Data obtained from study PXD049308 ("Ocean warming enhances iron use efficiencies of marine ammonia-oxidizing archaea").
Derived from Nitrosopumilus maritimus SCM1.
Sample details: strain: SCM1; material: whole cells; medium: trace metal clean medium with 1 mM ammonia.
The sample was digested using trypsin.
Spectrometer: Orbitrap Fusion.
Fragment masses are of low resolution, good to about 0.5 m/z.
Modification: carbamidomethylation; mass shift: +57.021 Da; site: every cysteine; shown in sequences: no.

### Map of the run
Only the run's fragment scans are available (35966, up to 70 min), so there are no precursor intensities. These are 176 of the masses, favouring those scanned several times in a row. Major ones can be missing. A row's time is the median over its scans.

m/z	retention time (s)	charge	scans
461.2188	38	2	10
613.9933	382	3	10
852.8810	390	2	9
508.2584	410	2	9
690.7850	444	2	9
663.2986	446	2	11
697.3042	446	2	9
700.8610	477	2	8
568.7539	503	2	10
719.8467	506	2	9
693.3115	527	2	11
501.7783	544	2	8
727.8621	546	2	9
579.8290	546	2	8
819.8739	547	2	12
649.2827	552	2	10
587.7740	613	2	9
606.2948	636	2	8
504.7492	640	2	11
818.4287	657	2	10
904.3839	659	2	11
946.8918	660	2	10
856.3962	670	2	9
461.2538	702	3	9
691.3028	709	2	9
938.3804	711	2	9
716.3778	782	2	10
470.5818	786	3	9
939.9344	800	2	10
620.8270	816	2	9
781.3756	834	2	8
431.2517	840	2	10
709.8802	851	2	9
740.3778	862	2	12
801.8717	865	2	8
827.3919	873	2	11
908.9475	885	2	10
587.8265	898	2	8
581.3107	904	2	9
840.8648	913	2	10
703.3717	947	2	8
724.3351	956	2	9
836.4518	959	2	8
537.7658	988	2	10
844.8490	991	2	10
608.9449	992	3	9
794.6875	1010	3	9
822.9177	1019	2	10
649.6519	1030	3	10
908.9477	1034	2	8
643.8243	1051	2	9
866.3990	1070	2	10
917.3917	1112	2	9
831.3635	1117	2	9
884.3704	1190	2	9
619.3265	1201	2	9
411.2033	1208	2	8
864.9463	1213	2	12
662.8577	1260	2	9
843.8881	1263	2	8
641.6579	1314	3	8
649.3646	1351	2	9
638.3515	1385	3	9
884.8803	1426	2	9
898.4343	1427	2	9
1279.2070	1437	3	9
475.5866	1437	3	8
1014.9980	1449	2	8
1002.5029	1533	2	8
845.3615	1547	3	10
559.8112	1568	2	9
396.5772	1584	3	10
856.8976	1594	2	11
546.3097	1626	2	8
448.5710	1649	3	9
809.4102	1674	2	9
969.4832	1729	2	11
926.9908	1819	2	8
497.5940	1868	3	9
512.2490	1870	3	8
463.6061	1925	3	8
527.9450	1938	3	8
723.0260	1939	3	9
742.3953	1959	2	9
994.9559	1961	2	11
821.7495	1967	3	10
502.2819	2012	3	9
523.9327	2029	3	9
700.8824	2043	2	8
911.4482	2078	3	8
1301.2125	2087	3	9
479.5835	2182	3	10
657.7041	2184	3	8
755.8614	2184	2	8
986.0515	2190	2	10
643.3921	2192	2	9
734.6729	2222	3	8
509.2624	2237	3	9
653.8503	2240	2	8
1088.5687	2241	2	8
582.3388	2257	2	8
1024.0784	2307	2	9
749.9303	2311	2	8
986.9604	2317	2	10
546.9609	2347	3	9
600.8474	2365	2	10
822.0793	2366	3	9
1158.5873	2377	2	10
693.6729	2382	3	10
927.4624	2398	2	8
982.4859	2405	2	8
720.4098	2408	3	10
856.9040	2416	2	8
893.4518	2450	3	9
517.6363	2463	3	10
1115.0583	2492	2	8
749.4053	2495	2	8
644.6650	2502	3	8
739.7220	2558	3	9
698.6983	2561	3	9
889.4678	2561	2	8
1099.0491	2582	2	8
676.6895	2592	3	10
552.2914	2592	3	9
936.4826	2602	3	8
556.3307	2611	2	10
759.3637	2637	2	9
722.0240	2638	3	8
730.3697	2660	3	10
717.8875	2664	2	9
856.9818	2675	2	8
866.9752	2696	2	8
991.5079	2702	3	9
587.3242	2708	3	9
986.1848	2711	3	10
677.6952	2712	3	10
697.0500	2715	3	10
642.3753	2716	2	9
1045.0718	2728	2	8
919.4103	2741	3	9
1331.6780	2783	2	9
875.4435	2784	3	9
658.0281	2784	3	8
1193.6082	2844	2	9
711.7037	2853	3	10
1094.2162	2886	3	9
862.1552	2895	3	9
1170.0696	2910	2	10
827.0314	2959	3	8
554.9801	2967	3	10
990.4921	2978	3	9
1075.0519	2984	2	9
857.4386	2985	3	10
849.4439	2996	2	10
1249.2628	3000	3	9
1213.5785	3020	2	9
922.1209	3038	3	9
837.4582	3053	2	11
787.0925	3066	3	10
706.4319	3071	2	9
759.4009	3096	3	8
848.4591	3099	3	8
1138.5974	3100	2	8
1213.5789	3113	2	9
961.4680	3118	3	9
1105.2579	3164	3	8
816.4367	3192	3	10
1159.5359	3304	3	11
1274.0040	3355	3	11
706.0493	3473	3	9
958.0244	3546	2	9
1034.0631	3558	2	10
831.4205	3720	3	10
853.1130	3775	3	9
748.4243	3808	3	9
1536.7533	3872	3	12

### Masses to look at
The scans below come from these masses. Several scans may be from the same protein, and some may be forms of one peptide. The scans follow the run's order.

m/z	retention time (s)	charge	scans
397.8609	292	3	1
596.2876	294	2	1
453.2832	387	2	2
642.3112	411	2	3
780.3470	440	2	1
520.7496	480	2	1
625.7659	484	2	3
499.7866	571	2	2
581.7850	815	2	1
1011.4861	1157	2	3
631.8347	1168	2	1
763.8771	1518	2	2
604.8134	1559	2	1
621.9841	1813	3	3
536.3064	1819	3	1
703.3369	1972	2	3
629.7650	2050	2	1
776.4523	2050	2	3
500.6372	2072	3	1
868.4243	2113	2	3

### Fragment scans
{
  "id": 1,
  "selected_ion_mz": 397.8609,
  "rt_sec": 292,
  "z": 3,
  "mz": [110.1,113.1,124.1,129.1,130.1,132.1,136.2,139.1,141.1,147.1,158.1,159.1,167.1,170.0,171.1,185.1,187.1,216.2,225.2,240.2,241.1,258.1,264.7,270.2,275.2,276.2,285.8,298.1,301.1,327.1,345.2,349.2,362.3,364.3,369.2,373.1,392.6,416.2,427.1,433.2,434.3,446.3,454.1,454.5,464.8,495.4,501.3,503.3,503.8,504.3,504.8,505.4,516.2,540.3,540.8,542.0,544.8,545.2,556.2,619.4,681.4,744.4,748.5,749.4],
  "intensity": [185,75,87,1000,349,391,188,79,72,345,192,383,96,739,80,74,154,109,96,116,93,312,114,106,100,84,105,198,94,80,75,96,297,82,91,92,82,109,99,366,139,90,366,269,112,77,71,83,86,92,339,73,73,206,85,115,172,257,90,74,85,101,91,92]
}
Peak assignments:
- y1, 147.1
- y2, 275.2
- y3, 362.3
- y4, 433.2
- y6, 619.4
- y7, 748.5
- y9++, 503.3
- b2++, 158.1
- y1-H2O, 129.1
- y3-NH3, 345.2
- b2-NH3, 298.1
- b4-NH3, 556.2
- W immonium, 159.1
- y4 iso1, 434.3
Ranking: {"WKEEGEASQK": "99%"}
Source protein: Zn-dependent hydrolase of the beta-lactamase fold-like protein (Nmar_0163, A9A1T8)

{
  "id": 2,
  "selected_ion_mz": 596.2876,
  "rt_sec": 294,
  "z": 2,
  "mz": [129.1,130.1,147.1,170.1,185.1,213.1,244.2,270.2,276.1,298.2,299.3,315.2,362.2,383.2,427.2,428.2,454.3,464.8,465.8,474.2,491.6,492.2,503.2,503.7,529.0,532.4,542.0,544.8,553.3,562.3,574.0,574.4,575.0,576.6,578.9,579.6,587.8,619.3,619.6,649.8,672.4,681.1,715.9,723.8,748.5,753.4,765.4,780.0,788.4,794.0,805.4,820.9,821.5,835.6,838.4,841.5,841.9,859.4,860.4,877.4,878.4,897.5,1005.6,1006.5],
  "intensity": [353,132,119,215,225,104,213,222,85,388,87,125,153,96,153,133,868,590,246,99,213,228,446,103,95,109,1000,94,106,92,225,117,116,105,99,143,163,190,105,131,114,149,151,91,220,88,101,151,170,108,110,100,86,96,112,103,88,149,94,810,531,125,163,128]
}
Same neutral mass as scan 1, at another charge and at about the same time. Recurring here: that scan's y1, y3, y6, y7 and y9++.
Peak assignments:
- y1, 147.1
- y3, 362.2
- y5, 562.3
- y6, 619.3
- y7, 748.5
- y8, 877.4
- y9, 1005.6
- y9++, 503.2
- b2, 315.2
- y1-H2O, 129.1
- y8-H2O, 859.4
- b2-NH3, 298.2
- b3-NH3, 427.2
- y8-H2O iso1, 860.4
- y8 iso1, 878.4
- y9 iso1, 1006.5
Ranking: {"WKEEGEASQK": "99%"}
Source protein: Zn-dependent hydrolase of the beta-lactamase fold-like protein (Nmar_0163, A9A1T8)

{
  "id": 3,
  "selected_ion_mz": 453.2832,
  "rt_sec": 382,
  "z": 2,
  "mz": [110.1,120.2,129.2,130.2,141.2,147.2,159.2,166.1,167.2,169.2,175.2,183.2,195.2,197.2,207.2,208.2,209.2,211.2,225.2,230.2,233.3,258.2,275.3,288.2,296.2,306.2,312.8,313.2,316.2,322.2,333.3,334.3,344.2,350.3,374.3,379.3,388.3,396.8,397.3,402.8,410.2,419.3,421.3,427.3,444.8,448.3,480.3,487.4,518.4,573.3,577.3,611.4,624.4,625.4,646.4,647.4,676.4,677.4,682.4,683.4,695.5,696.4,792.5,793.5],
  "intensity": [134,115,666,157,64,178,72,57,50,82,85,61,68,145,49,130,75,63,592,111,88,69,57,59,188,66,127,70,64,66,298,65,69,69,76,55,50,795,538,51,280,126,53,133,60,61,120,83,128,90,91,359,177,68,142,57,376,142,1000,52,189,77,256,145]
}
Peak assignments:
- y1, 147.2
- y2, 275.3
- y3, 374.3
- y4, 487.4
- y5, 624.4
- y5++, 312.8
- y6, 695.5
- y7, 792.5
- y7++, 396.8
- b2, 211.2
- b4, 419.3
- y1-H2O, 129.2
- y2-NH3, 258.2
- a2, 183.2
- H immonium, 110.1
- y5 iso1, 625.4
- y6 iso1, 696.4
- y7 iso1, 793.5
Ranking: {"IPAHLVQK": "99%"}
Source protein: Zn-dependent hydrolase of the beta-lactamase fold-like protein (Nmar_0163, A9A1T8)

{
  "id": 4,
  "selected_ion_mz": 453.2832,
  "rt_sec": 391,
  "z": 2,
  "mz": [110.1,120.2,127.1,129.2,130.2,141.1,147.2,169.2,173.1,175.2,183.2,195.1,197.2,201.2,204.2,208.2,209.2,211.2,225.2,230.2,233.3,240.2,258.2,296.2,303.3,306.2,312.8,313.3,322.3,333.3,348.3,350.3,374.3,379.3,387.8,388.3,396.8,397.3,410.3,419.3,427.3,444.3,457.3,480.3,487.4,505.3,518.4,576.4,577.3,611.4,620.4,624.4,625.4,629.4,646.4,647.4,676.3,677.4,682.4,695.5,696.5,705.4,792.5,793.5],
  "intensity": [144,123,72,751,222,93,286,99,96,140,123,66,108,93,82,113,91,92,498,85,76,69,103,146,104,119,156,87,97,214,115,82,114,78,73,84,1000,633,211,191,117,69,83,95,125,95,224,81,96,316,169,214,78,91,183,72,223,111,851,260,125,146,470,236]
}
Same precursor as scan 3 and at about the same time. Shared peaks include that scan's y1, y3, y4, y5, y5++, y6, y7 and y7++.
Peak assignments:
- y1, 147.2
- y3, 374.3
- y4, 487.4
- y5, 624.4
- y5++, 312.8
- y6, 695.5
- y6++, 348.3
- y7, 792.5
- y7++, 396.8
- b2, 211.2
- b4, 419.3
- y1-H2O, 129.2
- y2-NH3, 258.2
- a2, 183.2
- prec-H2O++, 444.3
- H immonium, 110.1
- y5 iso1, 625.4
- y6 iso1, 696.5
- y7 iso1, 793.5
Ranking: {"IPAHLVQK": "99%"}
Source protein: Zn-dependent hydrolase of the beta-lactamase fold-like protein (Nmar_0163, A9A1T8)

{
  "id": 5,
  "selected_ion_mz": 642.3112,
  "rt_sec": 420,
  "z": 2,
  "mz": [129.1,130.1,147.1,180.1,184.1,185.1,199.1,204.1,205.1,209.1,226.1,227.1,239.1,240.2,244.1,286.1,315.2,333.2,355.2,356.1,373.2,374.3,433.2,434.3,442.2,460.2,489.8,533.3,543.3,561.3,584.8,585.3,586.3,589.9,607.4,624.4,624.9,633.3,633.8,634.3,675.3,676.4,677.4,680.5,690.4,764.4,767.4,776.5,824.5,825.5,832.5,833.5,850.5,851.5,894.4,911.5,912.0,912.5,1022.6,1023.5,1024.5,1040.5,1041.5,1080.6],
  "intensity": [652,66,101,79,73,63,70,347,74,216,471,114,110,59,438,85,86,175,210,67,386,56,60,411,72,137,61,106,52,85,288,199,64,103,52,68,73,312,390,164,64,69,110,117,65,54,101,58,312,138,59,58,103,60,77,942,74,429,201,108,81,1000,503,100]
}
Peak assignments:
- y1, 147.1
- y2, 204.1
- y3, 333.2
- y4, 434.3
- y5, 533.3
- y6, 680.5
- y7, 767.4
- y8, 824.5
- y9, 911.5
- y10, 1040.5
- y11++, 584.8
- b2, 244.1
- b3, 373.2
- b4, 460.2
- b8, 850.5
- b10, 1080.6
- y1-H2O, 129.1
- y3-H2O, 315.2
- y9-NH3, 894.4
- y10-H2O, 1022.6
- b2-H2O, 226.1
- b3-H2O, 355.2
- b4-H2O, 442.2
- b8-H2O, 832.5
- prec-H2O++, 633.3
- b3 iso1, 374.3
- y8 iso1, 825.5
- b8 iso1, 851.5
- y10 iso1, 1041.5
Ranking: {"DKESGSFVTEGK": "99%"}
Source protein: Zn-dependent hydrolase of the beta-lactamase fold-like protein (Nmar_0163, A9A1T8)

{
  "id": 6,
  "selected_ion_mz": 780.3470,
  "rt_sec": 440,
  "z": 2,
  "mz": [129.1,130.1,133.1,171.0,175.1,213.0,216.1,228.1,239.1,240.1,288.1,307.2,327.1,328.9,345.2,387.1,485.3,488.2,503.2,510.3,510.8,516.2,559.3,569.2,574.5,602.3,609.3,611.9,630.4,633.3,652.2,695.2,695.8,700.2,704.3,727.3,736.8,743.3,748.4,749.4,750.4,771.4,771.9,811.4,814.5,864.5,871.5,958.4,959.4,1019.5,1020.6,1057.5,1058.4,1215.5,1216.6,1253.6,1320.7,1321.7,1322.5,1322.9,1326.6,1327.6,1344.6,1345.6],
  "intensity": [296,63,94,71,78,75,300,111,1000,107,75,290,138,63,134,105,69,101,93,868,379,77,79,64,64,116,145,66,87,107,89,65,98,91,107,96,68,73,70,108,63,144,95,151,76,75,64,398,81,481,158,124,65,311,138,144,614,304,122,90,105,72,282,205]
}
Peak assignments:
- y2, 307.2
- y6, 811.4
- y7, 958.4
- y8, 1057.5
- y10, 1215.5
- y11, 1344.6
- y12++, 736.8
- b2, 216.1
- b3, 345.2
- b5, 503.2
- b6, 602.3
- b7, 749.4
- b11, 1253.6
- y1-H2O, 129.1
- y5-H2O, 633.3
- y11-H2O, 1326.6
- b3-H2O, 327.1
- b5-H2O, 485.3
- b9-H2O, 1019.5
- b9-H2O++, 510.3
- prec-H2O++, 771.4
- b7 iso1, 750.4
- y7 iso1, 959.4
- b9-H2O iso1, 1020.6
- y8 iso1, 1058.4
- y10 iso1, 1216.6
- y11 iso1, 1345.6
Ranking: {"SKEGTVFCQTDCK": "99%"}
Source protein: Zn-dependent hydrolase of the beta-lactamase fold-like protein (Nmar_0163, A9A1T8)

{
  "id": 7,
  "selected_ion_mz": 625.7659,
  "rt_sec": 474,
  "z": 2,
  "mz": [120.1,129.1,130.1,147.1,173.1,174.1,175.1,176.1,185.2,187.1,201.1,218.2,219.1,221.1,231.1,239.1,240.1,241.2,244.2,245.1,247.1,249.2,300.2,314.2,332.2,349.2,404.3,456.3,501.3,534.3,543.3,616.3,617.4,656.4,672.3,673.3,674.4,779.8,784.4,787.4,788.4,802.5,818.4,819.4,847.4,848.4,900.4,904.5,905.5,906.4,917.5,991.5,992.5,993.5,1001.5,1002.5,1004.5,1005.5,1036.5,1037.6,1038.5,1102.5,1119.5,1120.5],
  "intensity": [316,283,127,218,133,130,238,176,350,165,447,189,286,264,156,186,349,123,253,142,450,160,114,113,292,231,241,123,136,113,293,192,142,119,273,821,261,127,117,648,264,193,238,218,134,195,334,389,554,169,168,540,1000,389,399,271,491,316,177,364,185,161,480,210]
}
Peak assignments:
- y1, 147.1
- y3, 349.2
- y6, 673.3
- y7, 802.5
- y8, 917.5
- y9, 1004.5
- y10, 1119.5
- b2, 247.1
- y1-H2O, 129.1
- y2-H2O, 244.2
- y3-NH3, 332.2
- y6-NH3, 656.4
- y7-H2O, 784.4
- y10-NH3, 1102.5
- a2, 219.1
- y6 iso1, 674.4
- y9 iso1, 1005.5
- y10 iso1, 1120.5
Ranking: {"MDSDEPNISDK": "99%"}
Source protein: Transcriptional regulator, ArsR family (Nmar_1359, A9A2L6)

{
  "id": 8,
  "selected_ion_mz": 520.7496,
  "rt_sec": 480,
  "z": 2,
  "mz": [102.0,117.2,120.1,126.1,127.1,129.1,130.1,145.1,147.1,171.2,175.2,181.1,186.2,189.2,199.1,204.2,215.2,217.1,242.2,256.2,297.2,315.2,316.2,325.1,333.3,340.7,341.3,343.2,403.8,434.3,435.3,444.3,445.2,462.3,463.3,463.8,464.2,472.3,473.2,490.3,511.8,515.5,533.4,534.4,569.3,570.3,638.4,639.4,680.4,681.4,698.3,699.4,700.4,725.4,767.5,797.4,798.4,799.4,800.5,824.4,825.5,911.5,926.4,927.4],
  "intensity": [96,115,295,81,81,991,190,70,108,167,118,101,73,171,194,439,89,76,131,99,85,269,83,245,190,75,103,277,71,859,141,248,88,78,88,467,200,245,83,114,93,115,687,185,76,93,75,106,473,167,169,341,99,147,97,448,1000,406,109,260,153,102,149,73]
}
Compared with scan 5, this peptide measures about 243.12 Da lighter. Shared peaks include that scan's y2, y3, y4, y5, y6, y7, y8 and y9. Shifted by that mass: scan 5's b4 to 217.1 (b2 here).
Peak assignments:
- y1, 147.1
- y2, 204.2
- y3, 333.3
- y4, 434.3
- y5, 533.4
- y6, 680.4
- y6++, 340.7
- y7, 767.5
- y8, 824.4
- y9, 911.5
- b2, 217.1
- y1-H2O, 129.1
- y2-H2O, 186.2
- y3-H2O, 315.2
- y8-H2O++, 403.8
- b2-H2O, 199.1
- b3-H2O, 256.2
- b4-H2O, 343.2
- b5-H2O, 490.3
- a1, 102.0
- a2, 189.2
- prec-H2O++, 511.8
- F immonium, 120.1
- y4 iso1, 435.3
- y5 iso1, 534.4
- y6 iso1, 681.4
- y8 iso1, 825.5
Ranking: {"ESGSFVTEGK": "99%"}
Source protein: Zn-dependent hydrolase of the beta-lactamase fold-like protein (Nmar_0163, A9A1T8)

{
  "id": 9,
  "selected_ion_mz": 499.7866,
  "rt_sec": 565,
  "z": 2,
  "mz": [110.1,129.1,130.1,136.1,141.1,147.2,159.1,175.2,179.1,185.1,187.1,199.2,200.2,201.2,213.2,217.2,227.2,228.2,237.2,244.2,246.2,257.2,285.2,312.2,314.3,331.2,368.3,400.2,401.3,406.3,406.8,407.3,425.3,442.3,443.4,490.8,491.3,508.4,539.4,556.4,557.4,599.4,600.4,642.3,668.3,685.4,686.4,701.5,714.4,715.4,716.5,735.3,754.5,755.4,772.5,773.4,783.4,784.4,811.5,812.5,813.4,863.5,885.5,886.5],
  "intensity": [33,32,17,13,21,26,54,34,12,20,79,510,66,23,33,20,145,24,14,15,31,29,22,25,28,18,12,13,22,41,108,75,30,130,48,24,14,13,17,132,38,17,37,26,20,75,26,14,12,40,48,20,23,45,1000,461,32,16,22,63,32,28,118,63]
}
Peak assignments:
- y1, 175.2
- y2, 246.2
- y4, 442.3
- y5, 556.4
- y6, 685.4
- y7, 772.5
- y8, 885.5
- b2, 227.2
- b3, 314.3
- b5, 557.4
- y6-NH3, 668.3
- y7-H2O, 754.5
- y7-NH3, 755.4
- a2, 199.2
- prec-H2O++, 490.8
- y6 iso1, 686.4
- y7 iso1, 773.4
- y8 iso1, 886.5
Ranking: {"IISENPVAR": "99%"}
Source protein: Zn-dependent hydrolase of the beta-lactamase fold-like protein (Nmar_0163, A9A1T8)

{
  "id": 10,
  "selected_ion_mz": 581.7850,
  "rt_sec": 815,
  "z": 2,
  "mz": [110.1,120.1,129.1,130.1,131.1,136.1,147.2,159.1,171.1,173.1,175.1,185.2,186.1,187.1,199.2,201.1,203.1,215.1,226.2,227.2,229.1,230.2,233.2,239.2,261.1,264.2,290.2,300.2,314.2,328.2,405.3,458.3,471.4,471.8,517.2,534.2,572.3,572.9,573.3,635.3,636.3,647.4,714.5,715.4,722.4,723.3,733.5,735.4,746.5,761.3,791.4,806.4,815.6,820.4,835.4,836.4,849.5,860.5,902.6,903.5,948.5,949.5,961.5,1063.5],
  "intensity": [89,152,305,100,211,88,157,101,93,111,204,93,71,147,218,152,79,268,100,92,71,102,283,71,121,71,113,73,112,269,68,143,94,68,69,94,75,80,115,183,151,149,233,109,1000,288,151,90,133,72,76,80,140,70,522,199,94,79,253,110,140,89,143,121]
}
Peak assignments:
- y1, 175.1
- y2, 290.2
- y3, 405.3
- y4, 534.2
- y5, 635.3
- y6, 722.4
- y7, 835.4
- y8, 948.5
- y9, 1063.5
- b2, 215.1
- b3, 328.2
- y4-NH3, 517.2
- a2, 187.1
- a3, 300.2
- prec-H2O++, 572.9
- y6 iso1, 723.3
- y7 iso1, 836.4
- y8 iso1, 949.5
Ranking: {"VDIISTEDDR": "99%"}
Source protein: Transcriptional regulator, ArsR family (Nmar_1359, A9A2L6)

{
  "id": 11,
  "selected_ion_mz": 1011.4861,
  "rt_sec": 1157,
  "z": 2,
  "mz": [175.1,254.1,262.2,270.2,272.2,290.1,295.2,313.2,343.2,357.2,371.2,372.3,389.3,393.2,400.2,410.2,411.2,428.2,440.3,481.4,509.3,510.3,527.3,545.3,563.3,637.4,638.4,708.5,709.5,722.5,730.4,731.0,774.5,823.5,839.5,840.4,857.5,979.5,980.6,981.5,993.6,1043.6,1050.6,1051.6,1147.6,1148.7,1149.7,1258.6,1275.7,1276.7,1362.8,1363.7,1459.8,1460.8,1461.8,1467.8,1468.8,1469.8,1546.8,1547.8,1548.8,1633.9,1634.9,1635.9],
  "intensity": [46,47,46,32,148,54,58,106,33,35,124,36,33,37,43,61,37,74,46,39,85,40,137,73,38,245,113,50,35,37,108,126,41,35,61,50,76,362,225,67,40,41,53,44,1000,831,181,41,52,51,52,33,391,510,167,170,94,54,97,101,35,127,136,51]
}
Peak assignments:
- y1, 175.1
- y3, 393.2
- y5, 637.4
- y6, 708.5
- y9, 979.5
- y10, 1050.6
- y11, 1147.6
- y12, 1275.7
- y13, 1362.8
- y14, 1459.8
- y15, 1546.8
- y16, 1633.9
- b3, 290.1
- b4, 389.3
- b6, 563.3
- b11, 1043.6
- y12-NH3, 1258.6
- b3-H2O, 272.2
- b4-H2O, 371.2
- b6-H2O, 545.3
- b9-H2O, 857.5
- y14++ or b8-NH3, 730.4
- y9 iso1, 980.6
- y10 iso1, 1051.6
- y11 iso1, 1148.7
- y12 iso1, 1276.7
- y13 iso1, 1363.7
- y15 iso1, 1547.8
- y16 iso1, 1634.9
Ranking: {"TSTVSSPSQPAPSSAPFMSR": "99%"}
Source protein: Transcriptional regulator, ArsR family (Nmar_1359, A9A2L6)

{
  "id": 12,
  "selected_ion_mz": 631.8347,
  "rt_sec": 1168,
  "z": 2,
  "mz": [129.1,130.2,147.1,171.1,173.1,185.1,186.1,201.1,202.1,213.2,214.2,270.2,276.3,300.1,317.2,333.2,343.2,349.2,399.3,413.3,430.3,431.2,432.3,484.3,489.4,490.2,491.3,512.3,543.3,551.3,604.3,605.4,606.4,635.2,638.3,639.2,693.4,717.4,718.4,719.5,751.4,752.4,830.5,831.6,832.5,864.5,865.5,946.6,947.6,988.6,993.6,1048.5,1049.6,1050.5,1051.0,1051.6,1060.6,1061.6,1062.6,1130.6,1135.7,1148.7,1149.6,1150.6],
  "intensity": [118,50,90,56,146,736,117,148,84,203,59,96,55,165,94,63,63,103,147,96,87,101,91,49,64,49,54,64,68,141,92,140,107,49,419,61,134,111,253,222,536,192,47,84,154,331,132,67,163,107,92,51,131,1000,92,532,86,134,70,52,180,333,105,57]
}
Peak assignments:
- y3, 349.2
- y5, 551.3
- y6, 638.3
- y7, 751.4
- y8, 864.5
- y9, 993.6
- y10, 1050.5
- b2, 213.2
- b3, 270.2
- b4, 399.3
- b5, 512.3
- a2, 185.1
- a5, 484.3
- a11, 1060.6
- y6 iso1, 639.2
- y7 iso1, 752.4
- y8 iso1, 865.5
Ranking: {"VIGEILSSDSSR": "99%"}
Source protein: Transcriptional regulator, ArsR family (Nmar_1359, A9A2L6)

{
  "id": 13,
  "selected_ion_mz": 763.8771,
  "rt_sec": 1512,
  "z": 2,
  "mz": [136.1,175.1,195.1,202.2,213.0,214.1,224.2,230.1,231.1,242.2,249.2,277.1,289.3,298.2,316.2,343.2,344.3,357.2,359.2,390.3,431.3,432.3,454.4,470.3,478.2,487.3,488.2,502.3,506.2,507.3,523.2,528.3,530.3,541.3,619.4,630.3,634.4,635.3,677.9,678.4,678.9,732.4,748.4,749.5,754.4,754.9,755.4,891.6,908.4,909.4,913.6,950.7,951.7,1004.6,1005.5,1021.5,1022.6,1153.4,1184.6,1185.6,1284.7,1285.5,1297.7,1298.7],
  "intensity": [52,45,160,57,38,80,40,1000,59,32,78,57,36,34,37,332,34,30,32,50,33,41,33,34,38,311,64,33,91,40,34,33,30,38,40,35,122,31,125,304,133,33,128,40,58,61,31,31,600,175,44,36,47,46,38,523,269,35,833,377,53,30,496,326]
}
Peak assignments:
- y1, 175.1
- y2, 289.3
- y3, 390.3
- y4, 487.3
- y5, 634.4
- y6, 748.4
- y7, 908.4
- y8, 1021.5
- y9, 1184.6
- y10, 1297.7
- b2, 230.1
- b3, 343.2
- b4, 506.2
- b5, 619.4
- y4-NH3, 470.3
- y8-NH3, 1004.6
- b2-NH3, 213.0
- a2, 202.2
- a4, 478.2
- prec-H2O++, 754.9
- Y immonium, 136.1
- b4 iso1, 507.3
- y5 iso1, 635.3
- y6 iso1, 749.5
- y7 iso1, 909.4
- y9 iso1, 1185.6
- y10 iso1, 1298.7
Ranking: {"TQIYICNFPTNR": "99%"}
Source protein: Zn-dependent hydrolase of the beta-lactamase fold-like protein (Nmar_0163, A9A1T8)

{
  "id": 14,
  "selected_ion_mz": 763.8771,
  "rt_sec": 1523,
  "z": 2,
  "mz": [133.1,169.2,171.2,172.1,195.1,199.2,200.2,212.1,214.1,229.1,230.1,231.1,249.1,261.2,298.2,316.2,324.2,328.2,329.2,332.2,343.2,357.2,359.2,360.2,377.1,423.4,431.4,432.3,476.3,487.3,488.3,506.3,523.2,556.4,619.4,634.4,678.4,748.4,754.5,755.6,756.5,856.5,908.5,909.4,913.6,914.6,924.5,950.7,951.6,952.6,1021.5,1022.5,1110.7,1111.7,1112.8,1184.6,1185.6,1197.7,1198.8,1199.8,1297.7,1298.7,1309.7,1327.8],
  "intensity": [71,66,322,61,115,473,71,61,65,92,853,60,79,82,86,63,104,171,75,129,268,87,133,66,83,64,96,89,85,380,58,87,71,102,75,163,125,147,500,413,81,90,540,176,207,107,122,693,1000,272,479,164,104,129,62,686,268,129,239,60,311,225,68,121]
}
The same precursor as scan 13 and at about the same time. Shared peaks include that scan's b5, y4, y5, y6, y7, y8, y9 and y10.
Peak assignments:
- y4, 487.3
- y5, 634.4
- y6, 748.4
- y7, 908.5
- y8, 1021.5
- y9, 1184.6
- y10, 1297.7
- b2, 230.1
- b3, 343.2
- b4, 506.3
- b5, 619.4
- b2-H2O, 212.1
- prec-H2O++, 754.5
- y7 iso1, 909.4
- y9 iso1, 1185.6
- y10 iso1, 1298.7
Ranking: {"TQIYICNFPTNR": "99%"}
Source protein: Zn-dependent hydrolase of the beta-lactamase fold-like protein (Nmar_0163, A9A1T8)

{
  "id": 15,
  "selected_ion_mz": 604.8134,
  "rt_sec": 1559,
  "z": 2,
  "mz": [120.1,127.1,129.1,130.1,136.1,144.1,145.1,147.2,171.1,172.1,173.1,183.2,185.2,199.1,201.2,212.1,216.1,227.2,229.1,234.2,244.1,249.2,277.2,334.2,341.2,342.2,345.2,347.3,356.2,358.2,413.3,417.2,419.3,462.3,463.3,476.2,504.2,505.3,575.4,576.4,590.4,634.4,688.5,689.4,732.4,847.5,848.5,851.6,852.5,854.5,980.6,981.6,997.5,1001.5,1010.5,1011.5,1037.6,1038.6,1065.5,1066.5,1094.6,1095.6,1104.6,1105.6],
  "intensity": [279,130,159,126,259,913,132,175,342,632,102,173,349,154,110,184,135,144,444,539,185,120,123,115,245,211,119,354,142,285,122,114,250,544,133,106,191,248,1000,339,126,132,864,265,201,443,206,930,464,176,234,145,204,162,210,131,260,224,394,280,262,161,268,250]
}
Peak assignments:
- y1, 147.2
- y2, 234.2
- y3, 347.3
- y4, 462.3
- y5, 575.4
- y6, 688.5
- y7, 851.6
- y8, 980.6
- y9, 1037.6
- y10, 1094.6
- b2, 172.1
- b3, 229.1
- b4, 358.2
- b6, 634.4
- y1-H2O, 129.1
- y2-H2O, 216.1
- b3-NH3, 212.1
- b4-NH3, 341.2
- b5-NH3, 504.2
- a2, 144.1
- a3, 201.2
- Y immonium, 136.1
- y4 iso1, 463.3
- y5 iso1, 576.4
- y6 iso1, 689.4
- y7 iso1, 852.5
- y8 iso1, 981.6
- y10 iso1, 1095.6
Ranking: {"NGGEYILDISK": "99%"}
Source protein: Zn-dependent hydrolase of the beta-lactamase fold-like protein (Nmar_0163, A9A1T8)

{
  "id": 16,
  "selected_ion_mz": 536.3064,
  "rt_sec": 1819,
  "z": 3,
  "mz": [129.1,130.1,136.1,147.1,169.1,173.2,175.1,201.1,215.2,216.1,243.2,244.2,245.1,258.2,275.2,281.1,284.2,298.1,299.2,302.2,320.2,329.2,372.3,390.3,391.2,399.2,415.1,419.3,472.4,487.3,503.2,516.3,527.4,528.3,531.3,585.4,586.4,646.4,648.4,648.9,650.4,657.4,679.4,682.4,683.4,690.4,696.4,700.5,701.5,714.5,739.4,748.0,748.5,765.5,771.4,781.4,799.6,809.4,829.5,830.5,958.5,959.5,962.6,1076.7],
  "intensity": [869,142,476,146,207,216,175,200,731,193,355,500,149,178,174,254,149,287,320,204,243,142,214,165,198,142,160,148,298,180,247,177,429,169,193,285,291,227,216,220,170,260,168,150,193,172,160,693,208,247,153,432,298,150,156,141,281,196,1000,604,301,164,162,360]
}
Peak assignments:
- y1, 147.1
- y2, 244.2
- y3, 372.3
- y4++, 243.2
- y5, 586.4
- y6, 700.5
- y7, 799.6
- y8, 962.6
- y9, 1076.7
- y12++, 690.4
- b5, 531.3
- y1-H2O, 129.1
- y6-NH3, 683.4
- b12++ or y6-H2O, 682.4
- Y immonium, 136.1
- y6 iso1, 701.5
Ranking: {"INGFVNYVNTIKPK": "99%"}
Source protein: Zn-dependent hydrolase of the beta-lactamase fold-like protein (Nmar_0163, A9A1T8)

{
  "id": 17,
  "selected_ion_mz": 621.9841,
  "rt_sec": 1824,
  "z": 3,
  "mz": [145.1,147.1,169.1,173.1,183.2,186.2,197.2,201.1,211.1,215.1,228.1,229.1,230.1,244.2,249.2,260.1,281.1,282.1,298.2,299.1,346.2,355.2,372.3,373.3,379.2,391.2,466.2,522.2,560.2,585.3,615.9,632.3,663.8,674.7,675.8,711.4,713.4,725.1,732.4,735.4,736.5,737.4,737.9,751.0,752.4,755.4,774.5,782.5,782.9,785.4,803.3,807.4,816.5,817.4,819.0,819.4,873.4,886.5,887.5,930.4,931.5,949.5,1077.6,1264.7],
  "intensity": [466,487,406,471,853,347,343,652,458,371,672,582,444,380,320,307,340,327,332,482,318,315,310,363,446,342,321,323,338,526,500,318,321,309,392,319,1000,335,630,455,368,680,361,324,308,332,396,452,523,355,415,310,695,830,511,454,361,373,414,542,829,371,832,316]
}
Peak assignments:
- y1, 147.1
- y3, 372.3
- y6, 713.4
- y7, 873.4
- y8, 930.4
- y8++, 466.2
- y9, 1077.6
- y11++, 632.3
- y13++, 737.4
- y14++, 819.0
- b2, 228.1
- b3, 391.2
Ranking: {"LNYPISVFGCPDEPKK": "99%"}
Source protein: Zn-dependent hydrolase of the beta-lactamase fold-like protein (Nmar_0163, A9A1T8)

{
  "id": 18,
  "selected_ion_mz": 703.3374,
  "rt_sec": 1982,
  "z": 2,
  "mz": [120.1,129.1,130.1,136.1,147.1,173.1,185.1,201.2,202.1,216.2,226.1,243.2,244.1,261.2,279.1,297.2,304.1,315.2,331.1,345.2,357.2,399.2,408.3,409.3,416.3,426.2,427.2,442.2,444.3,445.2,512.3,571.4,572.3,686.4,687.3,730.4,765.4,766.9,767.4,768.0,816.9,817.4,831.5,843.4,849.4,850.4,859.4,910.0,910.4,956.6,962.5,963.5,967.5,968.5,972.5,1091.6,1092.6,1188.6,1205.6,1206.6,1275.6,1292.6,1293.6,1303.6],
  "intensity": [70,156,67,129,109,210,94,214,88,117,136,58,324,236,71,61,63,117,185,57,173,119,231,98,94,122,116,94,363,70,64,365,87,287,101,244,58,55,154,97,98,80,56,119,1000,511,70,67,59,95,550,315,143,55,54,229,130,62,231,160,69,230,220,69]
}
Peak assignments:
- y1, 147.1
- y2, 261.2
- y3, 408.3
- y4, 571.4
- y5, 686.4
- y6, 849.4
- y7, 962.5
- y8, 1091.6
- y9, 1205.6
- y10, 1292.6
- b2, 201.2
- b3, 315.2
- b4, 444.3
- y1-H2O, 129.1
- y2-H2O, 243.2
- y2-NH3, 244.1
- y6-H2O, 831.5
- y9-NH3, 1188.6
- y10-NH3, 1275.6
- b3-H2O, 297.2
- b4-H2O, 426.2
- b7-H2O, 817.4
- a2, 173.1
- a4, 416.3
- F immonium, 120.1
- Y immonium, 136.1
- b4 iso1, 445.2
- y4 iso1, 572.3
- y5 iso1, 687.3
- y6 iso1, 850.4
- y7 iso1, 963.5
- y8 iso1, 1092.6
- y9 iso1, 1206.6
- y10 iso1, 1293.6
Ranking: {"LSNEIYDYFNK": "99%"}
Source protein: Zn-dependent hydrolase of the beta-lactamase fold-like protein (Nmar_0163, A9A1T8)

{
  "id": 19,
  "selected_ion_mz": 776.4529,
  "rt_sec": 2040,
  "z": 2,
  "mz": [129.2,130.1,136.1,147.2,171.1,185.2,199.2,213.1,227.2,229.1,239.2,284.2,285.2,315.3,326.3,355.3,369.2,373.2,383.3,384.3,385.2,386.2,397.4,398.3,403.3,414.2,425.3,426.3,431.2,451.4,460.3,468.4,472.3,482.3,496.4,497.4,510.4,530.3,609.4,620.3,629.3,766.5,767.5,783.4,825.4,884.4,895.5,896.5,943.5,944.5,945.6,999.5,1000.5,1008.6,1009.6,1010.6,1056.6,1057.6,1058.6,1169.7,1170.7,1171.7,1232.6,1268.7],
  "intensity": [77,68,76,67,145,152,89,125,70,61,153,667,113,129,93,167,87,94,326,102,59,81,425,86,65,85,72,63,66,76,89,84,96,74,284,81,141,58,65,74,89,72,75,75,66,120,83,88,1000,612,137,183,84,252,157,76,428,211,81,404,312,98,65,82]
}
Peak assignments:
- y1, 147.2
- y3, 315.3
- y5, 530.3
- y9, 943.5
- y9++, 472.3
- y10, 1056.6
- y11, 1169.7
- y12, 1268.7
- b2, 171.1
- b3, 284.2
- b4, 383.3
- b5, 496.4
- b6, 609.4
- y1-H2O, 129.2
- y4-H2O, 425.3
- a4, 355.3
- a5, 468.4
- prec-H2O++, 767.5
- b4 iso1, 384.3
- b5 iso1, 497.4
- y9 iso1, 944.5
- y10 iso1, 1057.6
- y11 iso1, 1170.7
Ranking: {"VALVILPNAMSQPAK": "99%"}
Source protein: Transcriptional regulator, ArsR family (Nmar_1359, A9A2L6)

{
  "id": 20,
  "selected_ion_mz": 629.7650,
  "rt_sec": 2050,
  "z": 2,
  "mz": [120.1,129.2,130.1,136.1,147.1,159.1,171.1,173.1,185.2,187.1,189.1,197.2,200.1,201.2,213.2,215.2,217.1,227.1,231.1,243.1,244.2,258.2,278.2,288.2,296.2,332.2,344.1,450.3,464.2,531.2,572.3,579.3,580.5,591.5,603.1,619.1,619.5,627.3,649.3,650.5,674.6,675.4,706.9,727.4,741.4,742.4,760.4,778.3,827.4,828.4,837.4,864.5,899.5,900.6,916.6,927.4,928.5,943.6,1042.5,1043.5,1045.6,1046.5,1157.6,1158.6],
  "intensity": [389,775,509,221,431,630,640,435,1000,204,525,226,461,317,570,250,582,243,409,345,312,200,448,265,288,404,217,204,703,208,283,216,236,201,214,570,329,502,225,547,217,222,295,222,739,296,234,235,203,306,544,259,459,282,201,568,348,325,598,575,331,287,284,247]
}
Peak assignments:
- y1, 147.1
- y2, 278.2
- y3, 464.2
- y4, 627.3
- y5, 741.4
- y6, 927.4
- y7, 1042.5
- y8, 1157.6
- y8++, 579.3
- b2, 217.1
- b3, 332.2
- y1-H2O, 129.2
- b6-NH3, 778.3
- a2, 189.1
- Y immonium, 136.1
- W immonium, 159.1
- y5 iso1, 742.4
- y6 iso1, 928.5
- y8 iso1, 1158.6
Ranking: {"TDDWNYWMK": "99%"}
Source protein: Zn-dependent hydrolase of the beta-lactamase fold-like protein (Nmar_0163, A9A1T8)

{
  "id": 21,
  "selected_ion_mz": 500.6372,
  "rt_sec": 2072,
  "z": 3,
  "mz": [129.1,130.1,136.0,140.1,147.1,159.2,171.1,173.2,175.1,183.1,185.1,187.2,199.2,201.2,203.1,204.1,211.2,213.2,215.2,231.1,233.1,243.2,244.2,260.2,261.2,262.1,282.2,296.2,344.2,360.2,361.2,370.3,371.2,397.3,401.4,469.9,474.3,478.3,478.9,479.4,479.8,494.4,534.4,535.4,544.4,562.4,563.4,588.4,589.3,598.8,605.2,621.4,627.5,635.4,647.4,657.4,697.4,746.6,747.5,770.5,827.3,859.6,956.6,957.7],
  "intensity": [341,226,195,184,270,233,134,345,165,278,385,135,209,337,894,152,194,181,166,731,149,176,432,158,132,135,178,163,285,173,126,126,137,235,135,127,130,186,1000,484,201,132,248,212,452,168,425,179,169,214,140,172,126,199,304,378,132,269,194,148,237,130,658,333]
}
Peak assignments:
- y1, 147.1
- y2, 260.2
- y3, 397.3
- y3++, 199.2
- y4, 534.4
- y5, 647.4
- y6, 746.6
- y7, 859.6
- y8, 956.6
- y8++, 478.9
- y11++, 635.4
- b2, 231.1
- b3, 344.2
- b5, 544.4
- y1-H2O, 129.1
- y2-NH3, 243.2
- b2-H2O, 213.2
- a2, 203.1
- y8 iso1, 957.7
Ranking: {"TELSLPLVIHHLK": "99%"}
Source protein: Transcriptional regulator, ArsR family (Nmar_1359, A9A2L6)

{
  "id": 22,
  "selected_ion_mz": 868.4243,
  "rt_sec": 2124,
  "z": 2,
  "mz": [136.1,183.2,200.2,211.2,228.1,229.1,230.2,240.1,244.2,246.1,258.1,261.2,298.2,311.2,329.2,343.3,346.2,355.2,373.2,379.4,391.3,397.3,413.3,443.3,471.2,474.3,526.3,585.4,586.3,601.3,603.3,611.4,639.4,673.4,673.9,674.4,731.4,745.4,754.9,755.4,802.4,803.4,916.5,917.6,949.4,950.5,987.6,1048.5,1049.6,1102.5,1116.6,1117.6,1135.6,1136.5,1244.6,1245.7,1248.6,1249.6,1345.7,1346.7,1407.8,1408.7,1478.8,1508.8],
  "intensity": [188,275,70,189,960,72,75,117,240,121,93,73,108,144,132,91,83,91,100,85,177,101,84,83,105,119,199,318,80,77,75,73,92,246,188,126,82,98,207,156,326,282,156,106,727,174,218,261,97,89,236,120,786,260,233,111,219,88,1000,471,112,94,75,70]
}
Against scan 17, the neutral mass is about 128.10 Da lighter. Recurring here: that scan's b2 and b3. Moved by the same mass: scan 17's y3 to 244.2 (y2 here), y6 to 585.4 (y5 here), y7 to 745.4 (y6 here), y8 to 802.4 (y7 here), y9 to 949.4 (y8 here).
Peak assignments:
- y2, 244.2
- y5, 585.4
- y6, 745.4
- y7, 802.4
- y8, 949.4
- y9, 1048.5
- y10, 1135.6
- y12, 1345.7
- y12++, 673.4
- y13, 1508.8
- y13++, 754.9
- b2, 228.1
- b3, 391.3
- b5, 601.3
- y3-H2O, 355.2
- b2-NH3, 211.2
- b8-H2O, 916.5
- a2, 200.2
- y3 or b3-H2O, 373.2
- b4-NH3 or y4-NH3, 471.2
- y11 or b11, 1248.6
- Y immonium, 136.1
- y5 iso1, 586.3
- b8-H2O iso1, 917.6
- y8 iso1, 950.5
- y9 iso1, 1049.6
- y10 iso1, 1136.5
- y12 iso1, 1346.7
Ranking: {"LNYPISVFGCPDEPK": "99%"}
Source protein: Zn-dependent hydrolase of the beta-lactamase fold-like protein (Nmar_0163, A9A1T8)

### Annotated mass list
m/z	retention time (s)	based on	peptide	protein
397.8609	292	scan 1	WKEEGEASQK	Zn-dependent hydrolase of the beta-lactamase fold-like protein (A9A1T8)
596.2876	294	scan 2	WKEEGEASQK	Zn-dependent hydrolase of the beta-lactamase fold-like protein (A9A1T8)
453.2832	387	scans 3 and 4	IPAHLVQK	Zn-dependent hydrolase of the beta-lactamase fold-like protein (A9A1T8)
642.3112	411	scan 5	DKESGSFVTEGK	Zn-dependent hydrolase of the beta-lactamase fold-like protein (A9A1T8)
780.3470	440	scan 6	SKEGTVFCQTDCK	Zn-dependent hydrolase of the beta-lactamase fold-like protein (A9A1T8)
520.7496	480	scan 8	ESGSFVTEGK	Zn-dependent hydrolase of the beta-lactamase fold-like protein (A9A1T8)
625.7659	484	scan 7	MDSDEPNISDK	Transcriptional regulator, ArsR family (A9A2L6)
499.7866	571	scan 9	IISENPVAR	Zn-dependent hydrolase of the beta-lactamase fold-like protein (A9A1T8)
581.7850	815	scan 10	VDIISTEDDR	Transcriptional regulator, ArsR family (A9A2L6)
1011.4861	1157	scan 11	TSTVSSPSQPAPSSAPFMSR	Transcriptional regulator, ArsR family (A9A2L6)
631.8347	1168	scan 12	VIGEILSSDSSR	Transcriptional regulator, ArsR family (A9A2L6)
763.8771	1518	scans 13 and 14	TQIYICNFPTNR	Zn-dependent hydrolase of the beta-lactamase fold-like protein (A9A1T8)
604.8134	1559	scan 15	NGGEYILDISK	Zn-dependent hydrolase of the beta-lactamase fold-like protein (A9A1T8)
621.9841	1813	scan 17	LNYPISVFGCPDEPKK	Zn-dependent hydrolase of the beta-lactamase fold-like protein (A9A1T8)
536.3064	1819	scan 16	INGFVNYVNTIKPK	Zn-dependent hydrolase of the beta-lactamase fold-like protein (A9A1T8)
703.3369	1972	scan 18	LSNEIYDYFNK	Zn-dependent hydrolase of the beta-lactamase fold-like protein (A9A1T8)
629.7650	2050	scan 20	TDDWNYWMK	Zn-dependent hydrolase of the beta-lactamase fold-like protein (A9A1T8)
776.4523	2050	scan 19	VALVILPNAMSQPAK	Transcriptional regulator, ArsR family (A9A2L6)
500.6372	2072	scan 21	TELSLPLVIHHLK	Transcriptional regulator, ArsR family (A9A2L6)
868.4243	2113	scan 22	LNYPISVFGCPDEPK	Zn-dependent hydrolase of the beta-lactamase fold-like protein (A9A1T8)

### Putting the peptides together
- Scans 1, 2, 3, 4, 5, 6, 8, 9, 13, 14, 15, 16, 17, 18, 20 and 22: 13 peptides of Zn-dependent hydrolase of the beta-lactamase fold-like protein (Nmar_0163, A9A1T8). These scans cover residues 77-88, 137-149, 199-212, 231-246, 304-333 and 348-387 of its 440 residues.
- Scans 7, 10, 11, 12, 19 and 21: 6 peptides of Transcriptional regulator, ArsR family (Nmar_1359, A9A2L6). These scans cover residues 1-21, 24-35, 55-67, 97-111 and 146-165 of its 225 residues.